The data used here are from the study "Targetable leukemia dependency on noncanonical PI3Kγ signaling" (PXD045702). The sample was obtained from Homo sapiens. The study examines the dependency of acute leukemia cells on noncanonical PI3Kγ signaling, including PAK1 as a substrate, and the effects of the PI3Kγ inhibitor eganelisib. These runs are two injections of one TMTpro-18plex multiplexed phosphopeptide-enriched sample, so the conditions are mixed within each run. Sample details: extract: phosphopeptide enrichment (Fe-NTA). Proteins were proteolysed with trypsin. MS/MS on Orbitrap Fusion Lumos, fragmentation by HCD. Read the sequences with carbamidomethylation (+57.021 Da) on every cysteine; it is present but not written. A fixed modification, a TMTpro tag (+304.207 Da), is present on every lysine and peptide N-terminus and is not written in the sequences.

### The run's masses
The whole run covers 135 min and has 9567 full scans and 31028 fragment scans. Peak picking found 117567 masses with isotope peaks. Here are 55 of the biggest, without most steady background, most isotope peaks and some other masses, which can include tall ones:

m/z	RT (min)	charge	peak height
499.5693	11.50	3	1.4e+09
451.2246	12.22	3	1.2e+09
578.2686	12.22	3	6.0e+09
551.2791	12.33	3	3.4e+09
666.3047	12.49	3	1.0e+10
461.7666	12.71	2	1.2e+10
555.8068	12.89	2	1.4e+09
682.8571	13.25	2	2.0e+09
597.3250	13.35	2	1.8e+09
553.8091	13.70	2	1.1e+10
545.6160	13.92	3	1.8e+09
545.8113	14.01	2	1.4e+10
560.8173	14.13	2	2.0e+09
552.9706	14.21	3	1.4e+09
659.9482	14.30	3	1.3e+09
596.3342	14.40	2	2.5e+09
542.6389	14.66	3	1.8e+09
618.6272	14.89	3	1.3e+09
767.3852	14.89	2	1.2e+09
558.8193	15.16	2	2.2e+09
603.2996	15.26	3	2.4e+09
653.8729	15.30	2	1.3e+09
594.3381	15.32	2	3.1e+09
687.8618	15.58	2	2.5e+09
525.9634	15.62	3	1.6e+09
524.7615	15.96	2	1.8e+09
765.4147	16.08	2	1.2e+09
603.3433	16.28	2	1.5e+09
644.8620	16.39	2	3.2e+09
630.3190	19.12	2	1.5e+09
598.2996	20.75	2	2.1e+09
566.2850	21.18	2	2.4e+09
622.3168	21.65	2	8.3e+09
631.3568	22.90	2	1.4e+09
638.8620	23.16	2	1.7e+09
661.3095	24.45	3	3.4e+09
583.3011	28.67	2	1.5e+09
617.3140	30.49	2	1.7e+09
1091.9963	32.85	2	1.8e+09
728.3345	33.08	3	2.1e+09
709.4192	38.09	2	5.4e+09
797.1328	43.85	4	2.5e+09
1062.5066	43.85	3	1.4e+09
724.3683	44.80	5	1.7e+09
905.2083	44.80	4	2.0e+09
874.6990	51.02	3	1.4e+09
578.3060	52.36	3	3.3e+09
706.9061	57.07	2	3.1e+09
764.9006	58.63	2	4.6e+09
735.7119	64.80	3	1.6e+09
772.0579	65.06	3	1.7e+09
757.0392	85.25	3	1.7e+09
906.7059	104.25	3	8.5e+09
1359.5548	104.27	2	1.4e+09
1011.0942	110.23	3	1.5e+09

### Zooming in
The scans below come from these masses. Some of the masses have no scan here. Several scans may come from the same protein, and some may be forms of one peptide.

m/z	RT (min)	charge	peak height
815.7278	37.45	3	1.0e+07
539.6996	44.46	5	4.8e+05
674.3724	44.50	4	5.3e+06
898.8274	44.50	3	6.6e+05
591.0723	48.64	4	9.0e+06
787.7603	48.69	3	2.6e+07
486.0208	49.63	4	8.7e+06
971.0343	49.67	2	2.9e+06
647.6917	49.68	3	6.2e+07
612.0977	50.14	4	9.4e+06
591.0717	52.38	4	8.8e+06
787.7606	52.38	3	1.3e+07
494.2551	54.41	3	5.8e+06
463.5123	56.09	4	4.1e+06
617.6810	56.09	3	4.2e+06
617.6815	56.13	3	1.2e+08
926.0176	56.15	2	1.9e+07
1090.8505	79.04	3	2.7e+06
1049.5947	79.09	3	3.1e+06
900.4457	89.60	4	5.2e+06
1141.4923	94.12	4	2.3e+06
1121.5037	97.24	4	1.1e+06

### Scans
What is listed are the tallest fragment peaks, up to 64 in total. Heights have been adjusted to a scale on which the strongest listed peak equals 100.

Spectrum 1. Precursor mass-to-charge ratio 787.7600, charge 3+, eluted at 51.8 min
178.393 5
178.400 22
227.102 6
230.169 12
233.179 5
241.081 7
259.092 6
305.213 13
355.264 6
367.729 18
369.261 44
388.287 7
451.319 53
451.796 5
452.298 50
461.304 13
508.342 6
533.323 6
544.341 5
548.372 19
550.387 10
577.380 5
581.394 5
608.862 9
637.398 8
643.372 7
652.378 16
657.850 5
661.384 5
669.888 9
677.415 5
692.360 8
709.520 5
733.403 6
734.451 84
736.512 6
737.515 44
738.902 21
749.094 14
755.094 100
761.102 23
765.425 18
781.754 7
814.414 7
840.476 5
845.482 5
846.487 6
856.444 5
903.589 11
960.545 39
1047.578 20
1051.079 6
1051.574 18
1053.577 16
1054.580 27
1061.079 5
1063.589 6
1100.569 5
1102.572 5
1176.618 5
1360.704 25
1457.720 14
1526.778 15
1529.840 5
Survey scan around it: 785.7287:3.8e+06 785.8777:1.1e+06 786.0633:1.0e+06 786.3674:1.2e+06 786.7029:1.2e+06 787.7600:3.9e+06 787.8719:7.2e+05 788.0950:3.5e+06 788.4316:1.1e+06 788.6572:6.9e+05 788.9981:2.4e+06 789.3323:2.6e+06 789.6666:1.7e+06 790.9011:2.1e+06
Match: KPS[+79.9663]PSESPEPWK
How sure: firm
Protein: Chromosome alignment-maintaining phosphoprotein 1 (CHAMP1, Q96JM3)
Labelled peaks: internal-PE at 227.102; tag ion at 305.213; y3²⁺ at 367.729; b1²⁺ at 369.261; y1 at 451.319; b3-H3PO4²⁺ at 452.298; b5-H3PO4²⁺ at 544.341; b6-H3PO4²⁺ at 608.862; y2 at 637.398; b7-H3PO4²⁺ at 652.378; b6²⁺ at 657.850; b7-H2O²⁺ at 692.360; a1 at 709.520; y3 at 734.451; b1 at 737.515; parent-H3PO4³⁺ at 755.094; b9-H3PO4²⁺ at 765.425; parent-H2O³⁺ at 781.754; b9²⁺ at 814.414; y4-H2O at 845.482; b3-H3PO4 at 903.589; y5 at 960.545; y6 at 1047.578; y7 at 1176.618; y9 at 1360.704; y11-H3PO4 at 1526.778; b9-H3PO4 at 1529.840

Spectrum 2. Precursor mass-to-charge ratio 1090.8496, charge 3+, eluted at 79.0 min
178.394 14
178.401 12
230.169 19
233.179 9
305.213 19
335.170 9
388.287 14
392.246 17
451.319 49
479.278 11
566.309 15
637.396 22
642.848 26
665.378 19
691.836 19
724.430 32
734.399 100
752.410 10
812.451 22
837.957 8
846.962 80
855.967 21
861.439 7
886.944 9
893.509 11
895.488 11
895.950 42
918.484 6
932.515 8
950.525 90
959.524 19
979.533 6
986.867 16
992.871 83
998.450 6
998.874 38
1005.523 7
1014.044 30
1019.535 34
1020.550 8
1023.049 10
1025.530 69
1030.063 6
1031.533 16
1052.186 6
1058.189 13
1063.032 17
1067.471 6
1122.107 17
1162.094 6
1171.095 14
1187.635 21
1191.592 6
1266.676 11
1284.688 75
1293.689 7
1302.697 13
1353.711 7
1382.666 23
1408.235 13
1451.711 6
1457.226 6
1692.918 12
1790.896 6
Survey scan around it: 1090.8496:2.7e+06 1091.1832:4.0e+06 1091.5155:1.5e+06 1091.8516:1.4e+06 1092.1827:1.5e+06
Match: SSSVS[+79.9663]PSSWKS[+79.9663]PPAS[+79.9663]PESWK
How sure: good
Alternative assignments: SSSVSPS[+79.9663]SWKS[+79.9663]PPAS[+79.9663]PESWK - speculative
Protein: Chromosome alignment-maintaining phosphoprotein 1 (CHAMP1, Q96JM3)
Labelled peaks for the first candidate: tag ion at 305.213; b1 at 392.246; y1 at 451.319; b2 at 479.278; b3 at 566.309; y2 at 637.396; y9-H3PO4²⁺ at 642.848; b4 at 665.378; y9²⁺ at 691.836; y3 at 724.430; b5-H3PO4 at 734.399; b10-H3PO4²⁺ at 812.451; b10²⁺ at 861.439; b11-H3PO4²⁺ at 895.950; b7-H3PO4 at 918.484; y5-H2O at 932.515; y5 at 950.525; b7-H2O at 998.450; b8-H3PO4 at 1005.523; parent-H3PO4³⁺ at 1058.189; y15-H3PO4²⁺ at 1171.095; y8-H3PO4 at 1187.635; b9-H3PO4 at 1191.592; y9-H3PO4 at 1284.688; y9 at 1382.666; b11-H3PO4 at 1790.896

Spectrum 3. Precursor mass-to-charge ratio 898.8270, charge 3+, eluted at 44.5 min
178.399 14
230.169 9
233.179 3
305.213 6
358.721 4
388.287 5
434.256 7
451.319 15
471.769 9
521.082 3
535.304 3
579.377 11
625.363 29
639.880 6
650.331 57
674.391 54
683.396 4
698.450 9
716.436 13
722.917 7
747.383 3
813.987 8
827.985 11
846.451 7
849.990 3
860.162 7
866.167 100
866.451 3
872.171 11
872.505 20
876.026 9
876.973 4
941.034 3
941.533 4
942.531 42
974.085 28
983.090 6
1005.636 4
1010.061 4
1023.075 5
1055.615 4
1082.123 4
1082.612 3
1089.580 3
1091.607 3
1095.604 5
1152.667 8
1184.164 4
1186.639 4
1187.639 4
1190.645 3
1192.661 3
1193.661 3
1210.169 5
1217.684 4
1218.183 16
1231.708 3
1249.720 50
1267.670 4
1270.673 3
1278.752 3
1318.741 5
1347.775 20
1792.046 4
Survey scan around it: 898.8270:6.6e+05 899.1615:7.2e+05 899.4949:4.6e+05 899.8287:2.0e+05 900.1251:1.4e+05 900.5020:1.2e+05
Match: ETDPVKS[+79.9663]PPLPEHQK
How sure: firm
Protein: Chromosome alignment-maintaining phosphoprotein 1 (CHAMP1, Q96JM3)
Labelled peaks: tag ion at 305.213; y3²⁺ at 358.721; b1 at 434.256; y1 at 451.319; y5²⁺ at 471.769; b2 at 535.304; y2 at 579.377; y8²⁺ at 625.363; b6²⁺ at 639.880; b3 at 650.331; b7-H3PO4²⁺ at 674.391; y3 at 716.436; b8-H3PO4²⁺ at 722.917; b4 at 747.383; b10-H3PO4²⁺ at 827.985; b5 at 846.451; parent-H3PO4³⁺ at 866.167; y10-H3PO4²⁺ at 876.026; b10²⁺ at 876.973; b12-H3PO4²⁺ at 941.034; b12-H3PO4²⁺ isotope at 941.533; y5 at 942.531; y12-H3PO4²⁺ at 974.085; y12²⁺ at 1023.075; y6 at 1055.615; y14-H3PO4²⁺ at 1082.123; y7 at 1152.667; y8-H2O at 1231.708; y8 at 1249.720; b6 at 1278.752; y9-H3PO4 at 1318.741; b7-H3PO4 at 1347.775

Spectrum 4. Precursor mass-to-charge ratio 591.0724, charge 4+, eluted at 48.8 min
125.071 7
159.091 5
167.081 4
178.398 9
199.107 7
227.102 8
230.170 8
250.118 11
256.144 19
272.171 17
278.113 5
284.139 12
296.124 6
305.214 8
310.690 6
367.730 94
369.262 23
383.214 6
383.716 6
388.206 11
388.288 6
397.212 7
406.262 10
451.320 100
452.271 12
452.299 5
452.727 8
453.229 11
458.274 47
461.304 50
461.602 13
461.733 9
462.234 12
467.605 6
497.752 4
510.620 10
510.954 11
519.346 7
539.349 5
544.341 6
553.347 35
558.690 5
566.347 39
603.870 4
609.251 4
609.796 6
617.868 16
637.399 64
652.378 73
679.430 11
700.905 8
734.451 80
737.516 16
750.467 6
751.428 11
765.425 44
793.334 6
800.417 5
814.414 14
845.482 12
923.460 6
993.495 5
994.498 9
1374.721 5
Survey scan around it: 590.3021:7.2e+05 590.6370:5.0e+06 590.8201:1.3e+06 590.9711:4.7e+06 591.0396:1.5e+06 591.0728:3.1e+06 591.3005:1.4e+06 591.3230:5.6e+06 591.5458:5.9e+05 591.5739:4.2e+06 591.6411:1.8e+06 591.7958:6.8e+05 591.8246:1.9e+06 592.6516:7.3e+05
The same neutral mass as scan 1, at another charge, but 3 min earlier. A modification may sit on another residue here, which would move the fragments between the two sites. Shared peaks include scan 1's b1, b1²⁺, b9²⁺, y1, y2, y3 and y3²⁺.
Match: KPSPSES[+79.9663]PEPWK
How sure: good
Protein: Chromosome alignment-maintaining phosphoprotein 1 (CHAMP1, Q96JM3)
Labelled peaks: Imm-W at 159.091; internal-PE-CO at 199.107; internal-PE at 227.102; internal-PW-CO at 256.144; internal-PW at 284.139; tag ion at 305.214; y2-NH3²⁺ at 310.690; y3²⁺ at 367.730; b1²⁺ at 369.262; y1 at 451.320; b3-H2O²⁺ at 452.299; b3²⁺ at 461.304; b5-H2O²⁺ at 544.341; b5²⁺ at 553.347; b6²⁺ at 617.868; y2 at 637.399; b7-H3PO4²⁺ at 652.378; b8-H3PO4²⁺ at 700.905; y3 at 734.451; b1 at 737.516; b9-H3PO4²⁺ at 765.425; b9²⁺ at 814.414; y4-H2O at 845.482

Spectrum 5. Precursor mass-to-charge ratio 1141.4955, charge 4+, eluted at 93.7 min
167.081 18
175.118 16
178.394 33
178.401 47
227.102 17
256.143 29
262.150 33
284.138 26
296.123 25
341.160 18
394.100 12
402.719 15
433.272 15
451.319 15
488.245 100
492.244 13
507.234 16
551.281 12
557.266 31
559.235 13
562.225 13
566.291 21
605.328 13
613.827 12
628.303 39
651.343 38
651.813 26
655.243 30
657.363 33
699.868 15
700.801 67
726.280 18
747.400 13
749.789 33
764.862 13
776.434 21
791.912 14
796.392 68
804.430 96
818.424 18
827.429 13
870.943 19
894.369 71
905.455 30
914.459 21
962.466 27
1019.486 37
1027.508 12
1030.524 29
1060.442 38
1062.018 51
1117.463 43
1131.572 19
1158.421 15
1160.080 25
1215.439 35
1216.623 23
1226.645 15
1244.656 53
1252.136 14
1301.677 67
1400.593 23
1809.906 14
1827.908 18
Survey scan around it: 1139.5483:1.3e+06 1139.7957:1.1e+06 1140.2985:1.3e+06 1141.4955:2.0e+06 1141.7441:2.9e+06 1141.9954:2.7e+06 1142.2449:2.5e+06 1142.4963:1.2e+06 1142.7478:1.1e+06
Match: QSHFPETLGPPSASSPES[+79.9663]PVLAAS[+79.9663]PEPWGPS[+79.9663]PAAS[+79.9663]PESR
How sure: good
Alternative assignments: QSHFPETLGPPSASS[+79.9663]PESPVLAAS[+79.9663]PEPWGPS[+79.9663]PAAS[+79.9663]PESR - speculative
Protein: Chromosome alignment-maintaining phosphoprotein 1 (CHAMP1, Q96JM3)
Labelled peaks for the first candidate: y1 at 175.118; internal-PE at 227.102; internal-PW-CO at 256.143; y2 at 262.150; internal-PW at 284.138; internal-PWG at 341.160; internal-PES[+79.9663] at 394.100; b4²⁺ at 402.719; b1 at 433.272; y4 at 488.245; y5-H3PO4 at 557.266; y11-H3PO4²⁺ at 559.235; b7²⁺ at 566.291; b8-H2O²⁺ at 613.827; y6-H3PO4 at 628.303; b9²⁺ at 651.343; y5 at 655.243; b3 at 657.363; b10²⁺ at 699.868; y13-H3PO4²⁺ at 700.801; y6 at 726.280; y13²⁺ at 749.789; a4 at 776.434; b12²⁺ at 791.912; y8-H3PO4 at 796.392; b4 at 804.430; b13-H2O²⁺ at 818.424; b13²⁺ at 827.429; b14²⁺ at 870.943; y8 at 894.369; b15-H2O²⁺ at 905.455; b15²⁺ at 914.459; b17²⁺ at 1027.508; b6 at 1030.524; y10-H3PO4 at 1060.442; b18-H3PO4²⁺ at 1062.018; y11-H3PO4 at 1117.463; b7 at 1131.572; y10 at 1158.421; b20-H3PO4²⁺ at 1160.080; y11 at 1215.439; b21-H3PO4²⁺ at 1216.623; b8-H2O at 1226.645; b8 at 1244.656; b22-H3PO4²⁺ at 1252.136; b9 at 1301.677; y13-H3PO4 at 1400.593; b15-H2O at 1809.906; b15 at 1827.908

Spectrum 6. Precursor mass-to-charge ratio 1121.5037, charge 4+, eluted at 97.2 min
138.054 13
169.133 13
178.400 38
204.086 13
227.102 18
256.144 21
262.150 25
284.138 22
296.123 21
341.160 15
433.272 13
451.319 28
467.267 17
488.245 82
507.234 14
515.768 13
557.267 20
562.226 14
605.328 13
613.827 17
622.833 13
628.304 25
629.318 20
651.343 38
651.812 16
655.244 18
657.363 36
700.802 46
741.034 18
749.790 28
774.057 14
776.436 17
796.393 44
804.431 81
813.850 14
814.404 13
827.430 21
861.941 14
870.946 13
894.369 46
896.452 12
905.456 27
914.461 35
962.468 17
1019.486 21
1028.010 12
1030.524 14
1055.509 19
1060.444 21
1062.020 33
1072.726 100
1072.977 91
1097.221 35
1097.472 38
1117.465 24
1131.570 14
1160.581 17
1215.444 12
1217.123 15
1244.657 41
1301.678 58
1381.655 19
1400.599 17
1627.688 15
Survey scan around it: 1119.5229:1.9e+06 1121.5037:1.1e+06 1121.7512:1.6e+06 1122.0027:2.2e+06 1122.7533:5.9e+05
Match: QSHFPETLGPPSASSPES[+79.9663]PVLAASPEPWGPS[+79.9663]PAAS[+79.9663]PESR
How sure: tentative
Alternative assignments: QSHFPETLGPPSASS[+79.9663]PESPVLAASPEPWGPS[+79.9663]PAAS[+79.9663]PESR - speculative; QSHFPETLGPPSASSPESPVLAAS[+79.9663]PEPWGPS[+79.9663]PAAS[+79.9663]PESR - speculative; QSHFPETLGPPSAS[+79.9663]SPESPVLAASPEPWGPS[+79.9663]PAAS[+79.9663]PESR - speculative
Protein: Chromosome alignment-maintaining phosphoprotein 1 (CHAMP1, Q96JM3)
Labelled peaks for the first candidate: internal-PE at 227.102; internal-PW-CO at 256.144; y2 at 262.150; internal-PW at 284.138; internal-PWG at 341.160; b1 at 433.272; y4 at 488.245; b6²⁺ at 515.768; y5-H3PO4 at 557.267; b8-H2O²⁺ at 613.827; b8²⁺ at 622.833; y6-H3PO4 at 628.304; b9²⁺ at 651.343; y5 at 655.244; b3 at 657.363; y13-H3PO4²⁺ at 700.802; y13²⁺ at 749.790; a4 at 776.436; y8-H3PO4 at 796.393; b4 at 804.431; y15-H3PO4²⁺ at 813.850; b13²⁺ at 827.430; b14-H2O²⁺ at 861.941; b14²⁺ at 870.946; y8 at 894.369; b15-H2O²⁺ at 905.456; b15²⁺ at 914.461; b6 at 1030.524; y10-H3PO4 at 1060.444; b18-H3PO4²⁺ at 1062.020; y11-H3PO4 at 1117.465; b7 at 1131.570; y11 at 1215.444; b8 at 1244.657; b9 at 1301.678; y13-H3PO4 at 1400.599

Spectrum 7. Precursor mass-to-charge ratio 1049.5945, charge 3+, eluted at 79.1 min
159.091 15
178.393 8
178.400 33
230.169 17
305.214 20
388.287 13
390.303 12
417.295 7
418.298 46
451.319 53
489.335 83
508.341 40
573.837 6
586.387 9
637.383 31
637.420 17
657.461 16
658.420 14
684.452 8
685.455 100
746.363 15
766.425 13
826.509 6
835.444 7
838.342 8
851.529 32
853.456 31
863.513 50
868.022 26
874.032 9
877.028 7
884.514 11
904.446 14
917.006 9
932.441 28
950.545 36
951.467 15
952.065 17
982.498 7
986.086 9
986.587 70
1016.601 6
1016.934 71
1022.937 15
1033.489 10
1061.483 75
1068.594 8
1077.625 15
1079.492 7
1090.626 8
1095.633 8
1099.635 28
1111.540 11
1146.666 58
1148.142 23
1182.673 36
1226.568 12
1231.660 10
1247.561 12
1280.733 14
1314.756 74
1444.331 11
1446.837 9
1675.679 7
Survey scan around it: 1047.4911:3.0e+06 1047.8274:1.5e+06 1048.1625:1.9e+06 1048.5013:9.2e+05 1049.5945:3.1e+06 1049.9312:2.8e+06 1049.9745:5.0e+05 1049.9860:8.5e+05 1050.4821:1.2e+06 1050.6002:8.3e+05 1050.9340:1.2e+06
Match: LAPVPS[+79.9663]PEPQKPAPVSPESVK
How sure: firm
Protein: Chromosome alignment-maintaining phosphoprotein 1 (CHAMP1, Q96JM3)
Labelled peaks: tag ion at 305.214; a1 at 390.303; b1 at 418.298; y1 at 451.319; b2 at 489.335; y8²⁺ at 573.837; b3 at 586.387; y3 at 637.420; a4 at 657.461; internal-PQK at 658.420; b4 at 685.455; internal-PQKPA at 826.509; b6-H3PO4 at 851.529; y5 at 863.513; b11-H3PO4²⁺ at 868.022; y11²⁺ at 874.032; internal-PEPQK at 884.514; b11²⁺ at 917.006; y6 at 950.545; b13-H3PO4²⁺ at 952.065; y13²⁺ at 986.587; parent-H3PO4³⁺ at 1016.934; b8-H3PO4 at 1077.625; y15-H2O²⁺ at 1090.626; y15²⁺ at 1099.635; y8 at 1146.666; y17-H3PO4²⁺ at 1182.673; y17²⁺ at 1231.660; y19-H3PO4²⁺ at 1280.733; y10 at 1314.756

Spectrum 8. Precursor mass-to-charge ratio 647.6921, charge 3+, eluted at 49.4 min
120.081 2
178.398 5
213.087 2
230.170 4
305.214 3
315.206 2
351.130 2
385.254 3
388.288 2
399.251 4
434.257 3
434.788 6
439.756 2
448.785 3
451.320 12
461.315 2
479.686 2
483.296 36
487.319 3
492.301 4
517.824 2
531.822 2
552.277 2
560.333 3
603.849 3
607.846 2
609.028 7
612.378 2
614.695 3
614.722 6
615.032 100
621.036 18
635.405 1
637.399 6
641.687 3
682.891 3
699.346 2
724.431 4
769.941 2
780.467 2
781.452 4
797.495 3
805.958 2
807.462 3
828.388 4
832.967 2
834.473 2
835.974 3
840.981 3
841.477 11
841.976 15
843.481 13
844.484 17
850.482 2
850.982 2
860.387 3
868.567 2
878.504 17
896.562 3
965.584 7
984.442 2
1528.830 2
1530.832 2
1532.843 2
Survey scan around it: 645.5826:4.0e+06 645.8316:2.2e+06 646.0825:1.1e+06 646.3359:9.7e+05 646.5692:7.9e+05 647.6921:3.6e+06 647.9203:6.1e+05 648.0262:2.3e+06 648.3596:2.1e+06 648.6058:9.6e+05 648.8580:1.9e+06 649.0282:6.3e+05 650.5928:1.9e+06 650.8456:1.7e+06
Match: RPAPAVS[+79.9663]PGSWK
How sure: firm
Protein: Chromosome alignment-maintaining phosphoprotein 1 (CHAMP1, Q96JM3)
Labelled peaks: tag ion at 305.214; b3²⁺ at 315.206; b5²⁺ at 399.251; y5²⁺ at 439.756; b6²⁺ at 448.785; y1 at 451.320; b1 at 461.315; b7-H3PO4²⁺ at 483.296; b8-H3PO4²⁺ at 531.822; b9-H3PO4²⁺ at 560.333; b10-H3PO4²⁺ at 603.849; y9-H3PO4²⁺ at 607.846; b3-NH3 at 612.378; parent-H3PO4³⁺ at 615.032; y2 at 637.399; parent-H2O³⁺ at 641.687; y3 at 724.431; b5-NH3 at 780.467; y4 at 781.452; b5 at 797.495; a6 at 868.567; y5 at 878.504; b6 at 896.562; b7-H3PO4 at 965.584

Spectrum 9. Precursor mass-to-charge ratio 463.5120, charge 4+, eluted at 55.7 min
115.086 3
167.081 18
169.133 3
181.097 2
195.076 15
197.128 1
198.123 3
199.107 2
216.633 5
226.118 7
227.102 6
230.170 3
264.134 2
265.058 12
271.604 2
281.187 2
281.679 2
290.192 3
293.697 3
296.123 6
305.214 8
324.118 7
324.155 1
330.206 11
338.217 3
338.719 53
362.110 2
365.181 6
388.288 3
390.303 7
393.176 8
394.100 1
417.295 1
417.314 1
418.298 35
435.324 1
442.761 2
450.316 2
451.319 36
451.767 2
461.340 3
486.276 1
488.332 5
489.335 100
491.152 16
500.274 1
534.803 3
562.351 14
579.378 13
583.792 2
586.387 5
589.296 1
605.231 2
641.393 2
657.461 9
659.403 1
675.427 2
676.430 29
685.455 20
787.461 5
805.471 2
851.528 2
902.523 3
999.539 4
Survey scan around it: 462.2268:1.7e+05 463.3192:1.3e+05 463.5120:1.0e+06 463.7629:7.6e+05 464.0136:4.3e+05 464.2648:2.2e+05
Compared with scan 7, this peptide measures about 1295.74 Da lighter. Recurring here: that scan's b1, b2, b3, b4 and y1. Moved by the same mass, divided by the ion's charge: that scan's y13²⁺ to 338.719 (y3²⁺ here), y15²⁺ to 451.767 (y5²⁺ here), y17²⁺ to 583.792 (y7²⁺ here).
Match: LAPVPS[+79.9663]PEPQK
How sure: firm
Protein: Chromosome alignment-maintaining phosphoprotein 1 (CHAMP1, Q96JM3)
Labelled peaks: internal-PV-CO at 169.133; internal-PV at 197.128; internal-PQ-CO at 198.123; internal-PE-CO at 199.107; internal-PQ at 226.118; internal-PE at 227.102; internal-PS[+79.9663] at 265.058; y2-NH3²⁺ at 281.679; y2²⁺ at 290.192; tag ion at 305.214; internal-PEP at 324.155; y3-NH3²⁺ at 330.206; y3²⁺ at 338.719; internal-PS[+79.9663]P at 362.110; a1 at 390.303; internal-S[+79.9663]PE at 394.100; b1 at 418.298; y5-H2O²⁺ at 442.761; y1 at 451.319; y5²⁺ at 451.767; a2 at 461.340; y6-H3PO4²⁺ at 486.276; b2 at 489.335; internal-PS[+79.9663]PE at 491.152; y7-H3PO4²⁺ at 534.803; y2-NH3 at 562.351; y2 at 579.378; y7²⁺ at 583.792; b3 at 586.387; a4 at 657.461; y3-NH3 at 659.403; y3 at 676.430; b4 at 685.455; y4-H2O at 787.461; y4 at 805.471; b6-H3PO4 at 851.528; y5 at 902.523

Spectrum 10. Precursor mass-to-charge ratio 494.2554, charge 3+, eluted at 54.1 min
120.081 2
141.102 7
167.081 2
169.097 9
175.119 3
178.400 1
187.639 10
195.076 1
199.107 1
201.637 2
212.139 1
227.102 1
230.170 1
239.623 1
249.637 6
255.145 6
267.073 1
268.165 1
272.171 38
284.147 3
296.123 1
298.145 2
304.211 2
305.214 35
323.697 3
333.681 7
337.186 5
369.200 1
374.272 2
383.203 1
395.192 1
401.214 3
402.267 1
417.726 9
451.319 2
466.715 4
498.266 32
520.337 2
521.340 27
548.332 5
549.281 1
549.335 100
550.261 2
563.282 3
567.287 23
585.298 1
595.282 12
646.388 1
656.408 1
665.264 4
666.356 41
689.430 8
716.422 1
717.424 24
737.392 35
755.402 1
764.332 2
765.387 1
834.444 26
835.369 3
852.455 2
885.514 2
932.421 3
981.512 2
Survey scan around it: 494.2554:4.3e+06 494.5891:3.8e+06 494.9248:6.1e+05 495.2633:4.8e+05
Match: PFPAVS[+79.9663]PEPR
How sure: firm
Protein: Chromosome alignment-maintaining phosphoprotein 1 (CHAMP1, Q96JM3)
Labelled peaks: Imm-F at 120.081; internal-PA-CO at 141.102; internal-PA at 169.097; y1 at 175.119; internal-PE-CO at 199.107; internal-PE at 227.102; y4²⁺ at 249.637; y2-NH3 at 255.145; internal-VS[+79.9663] at 267.073; internal-PAV at 268.165; y2 at 272.171; y5-H3PO4²⁺ at 284.147; tag ion at 305.214; y6-H3PO4²⁺ at 333.681; y7-H3PO4²⁺ at 369.200; a1 at 374.272; y3-H2O at 383.203; y3 at 401.214; b1 at 402.267; y8-H3PO4²⁺ at 417.726; y8²⁺ at 466.715; y4 at 498.266; a2 at 521.340; b2 at 549.335; y5-H3PO4 at 567.287; b3 at 646.388; y5 at 665.264; y6-H3PO4 at 666.356; a4 at 689.430; b4 at 717.424; y7-H3PO4 at 737.392; y6 at 764.332; y8-H3PO4 at 834.444; y7 at 835.369; b6-H3PO4 at 885.514; y8 at 932.421; y9-H3PO4 at 981.512

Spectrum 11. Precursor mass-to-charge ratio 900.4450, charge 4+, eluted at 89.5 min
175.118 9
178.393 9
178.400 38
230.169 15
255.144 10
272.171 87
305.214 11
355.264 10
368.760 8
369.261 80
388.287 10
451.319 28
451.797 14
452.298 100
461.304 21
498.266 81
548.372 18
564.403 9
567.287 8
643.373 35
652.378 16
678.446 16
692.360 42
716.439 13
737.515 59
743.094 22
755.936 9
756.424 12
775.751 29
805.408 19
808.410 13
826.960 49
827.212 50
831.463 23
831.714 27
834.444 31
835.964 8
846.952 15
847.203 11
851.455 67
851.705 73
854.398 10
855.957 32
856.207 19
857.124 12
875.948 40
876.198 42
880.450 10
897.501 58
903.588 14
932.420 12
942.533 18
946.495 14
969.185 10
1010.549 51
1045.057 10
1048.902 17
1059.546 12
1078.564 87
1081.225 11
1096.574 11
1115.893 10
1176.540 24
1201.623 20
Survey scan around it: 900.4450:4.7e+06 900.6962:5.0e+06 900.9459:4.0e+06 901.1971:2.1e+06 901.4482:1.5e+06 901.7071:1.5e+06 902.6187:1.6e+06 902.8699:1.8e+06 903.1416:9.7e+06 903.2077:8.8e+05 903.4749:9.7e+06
Relative to scan 10, the neutral mass is about 2118.01 Da heavier. The peaks in common include that scan's y1, y2, y4 and y8.
Match: KPS[+79.9663]PSES[+79.9663]PEPWKPFPAVS[+79.9663]PEPR
How sure: good
Alternative assignments: KPS[+79.9663]PS[+79.9663]ESPEPWKPFPAVS[+79.9663]PEPR - speculative
Protein: Chromosome alignment-maintaining phosphoprotein 1 (CHAMP1, Q96JM3)
Labelled peaks for the first candidate: y1 at 175.118; y2-NH3 at 255.144; y2 at 272.171; tag ion at 305.214; b1²⁺ at 369.261; b3-H3PO4²⁺ at 452.298; y4 at 498.266; y5-H3PO4 at 567.287; b7-H3PO4²⁺ at 692.360; internal-PWK at 716.439; b1 at 737.515; y11-H3PO4²⁺ at 755.936; b9-H3PO4²⁺ at 805.408; b12³⁺ at 808.410; y8-H3PO4 at 834.444; b9²⁺ at 854.398; parent-H3PO4⁴⁺ at 875.948; parent-H3PO4⁴⁺ isotope at 876.198; y13-H3PO4²⁺ at 897.501; b3-H3PO4 at 903.588; y8 at 932.420; internal-PEPWK at 942.533; y13²⁺ at 946.495; y15-H3PO4²⁺ at 1010.549; y15²⁺ at 1059.546; y10-H3PO4 at 1078.564; y10 at 1176.540

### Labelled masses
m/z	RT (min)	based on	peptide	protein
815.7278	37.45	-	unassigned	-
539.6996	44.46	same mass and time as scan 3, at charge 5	ETDPVKS[+79.9663]PPLPEHQK	CHAMP1
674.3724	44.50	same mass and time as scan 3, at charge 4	ETDPVKS[+79.9663]PPLPEHQK	CHAMP1
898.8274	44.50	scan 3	ETDPVKS[+79.9663]PPLPEHQK	CHAMP1
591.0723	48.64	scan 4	KPSPSES[+79.9663]PEPWK	CHAMP1
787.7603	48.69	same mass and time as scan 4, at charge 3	KPSPSES[+79.9663]PEPWK	CHAMP1
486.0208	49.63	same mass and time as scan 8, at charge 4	RPAPAVS[+79.9663]PGSWK	CHAMP1
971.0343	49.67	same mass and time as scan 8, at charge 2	RPAPAVS[+79.9663]PGSWK	CHAMP1
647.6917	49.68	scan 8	RPAPAVS[+79.9663]PGSWK	CHAMP1
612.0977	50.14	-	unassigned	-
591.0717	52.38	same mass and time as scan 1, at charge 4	KPS[+79.9663]PSESPEPWK	CHAMP1
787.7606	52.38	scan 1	KPS[+79.9663]PSESPEPWK	CHAMP1
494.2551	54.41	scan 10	PFPAVS[+79.9663]PEPR	CHAMP1
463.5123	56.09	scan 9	LAPVPS[+79.9663]PEPQK	CHAMP1
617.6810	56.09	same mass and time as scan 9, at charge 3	LAPVPS[+79.9663]PEPQK	CHAMP1
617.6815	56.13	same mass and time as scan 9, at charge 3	LAPVPS[+79.9663]PEPQK	CHAMP1
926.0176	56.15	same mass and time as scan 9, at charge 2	LAPVPS[+79.9663]PEPQK	CHAMP1
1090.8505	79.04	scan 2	SSSVS[+79.9663]PSSWKS[+79.9663]PPAS[+79.9663]PESWK (site uncertain)	CHAMP1
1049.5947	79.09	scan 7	LAPVPS[+79.9663]PEPQKPAPVSPESVK	CHAMP1
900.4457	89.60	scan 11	KPS[+79.9663]PSES[+79.9663]PEPWKPFPAVS[+79.9663]PEPR (site uncertain)	CHAMP1
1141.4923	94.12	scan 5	QSHFPETLGPPSASSPES[+79.9663]PVLAAS[+79.9663]PEPWGPS[+79.9663]PAAS[+79.9663]PESR (site uncertain)	CHAMP1
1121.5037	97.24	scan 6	QSHFPETLGPPSASSPES[+79.9663]PVLAASPEPWGPS[+79.9663]PAAS[+79.9663]PESR (site uncertain)	CHAMP1

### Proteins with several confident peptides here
- Scans 1, 2, 3, 4, 5, 6, 7, 8, 9, 10 and 11: 9 peptides of Chromosome alignment-maintaining phosphoprotein 1 (CHAMP1, Q96JM3). These scans cover residues 102-116, 199-219, 230-268, 280-313 and 372-391 of its 812 residues.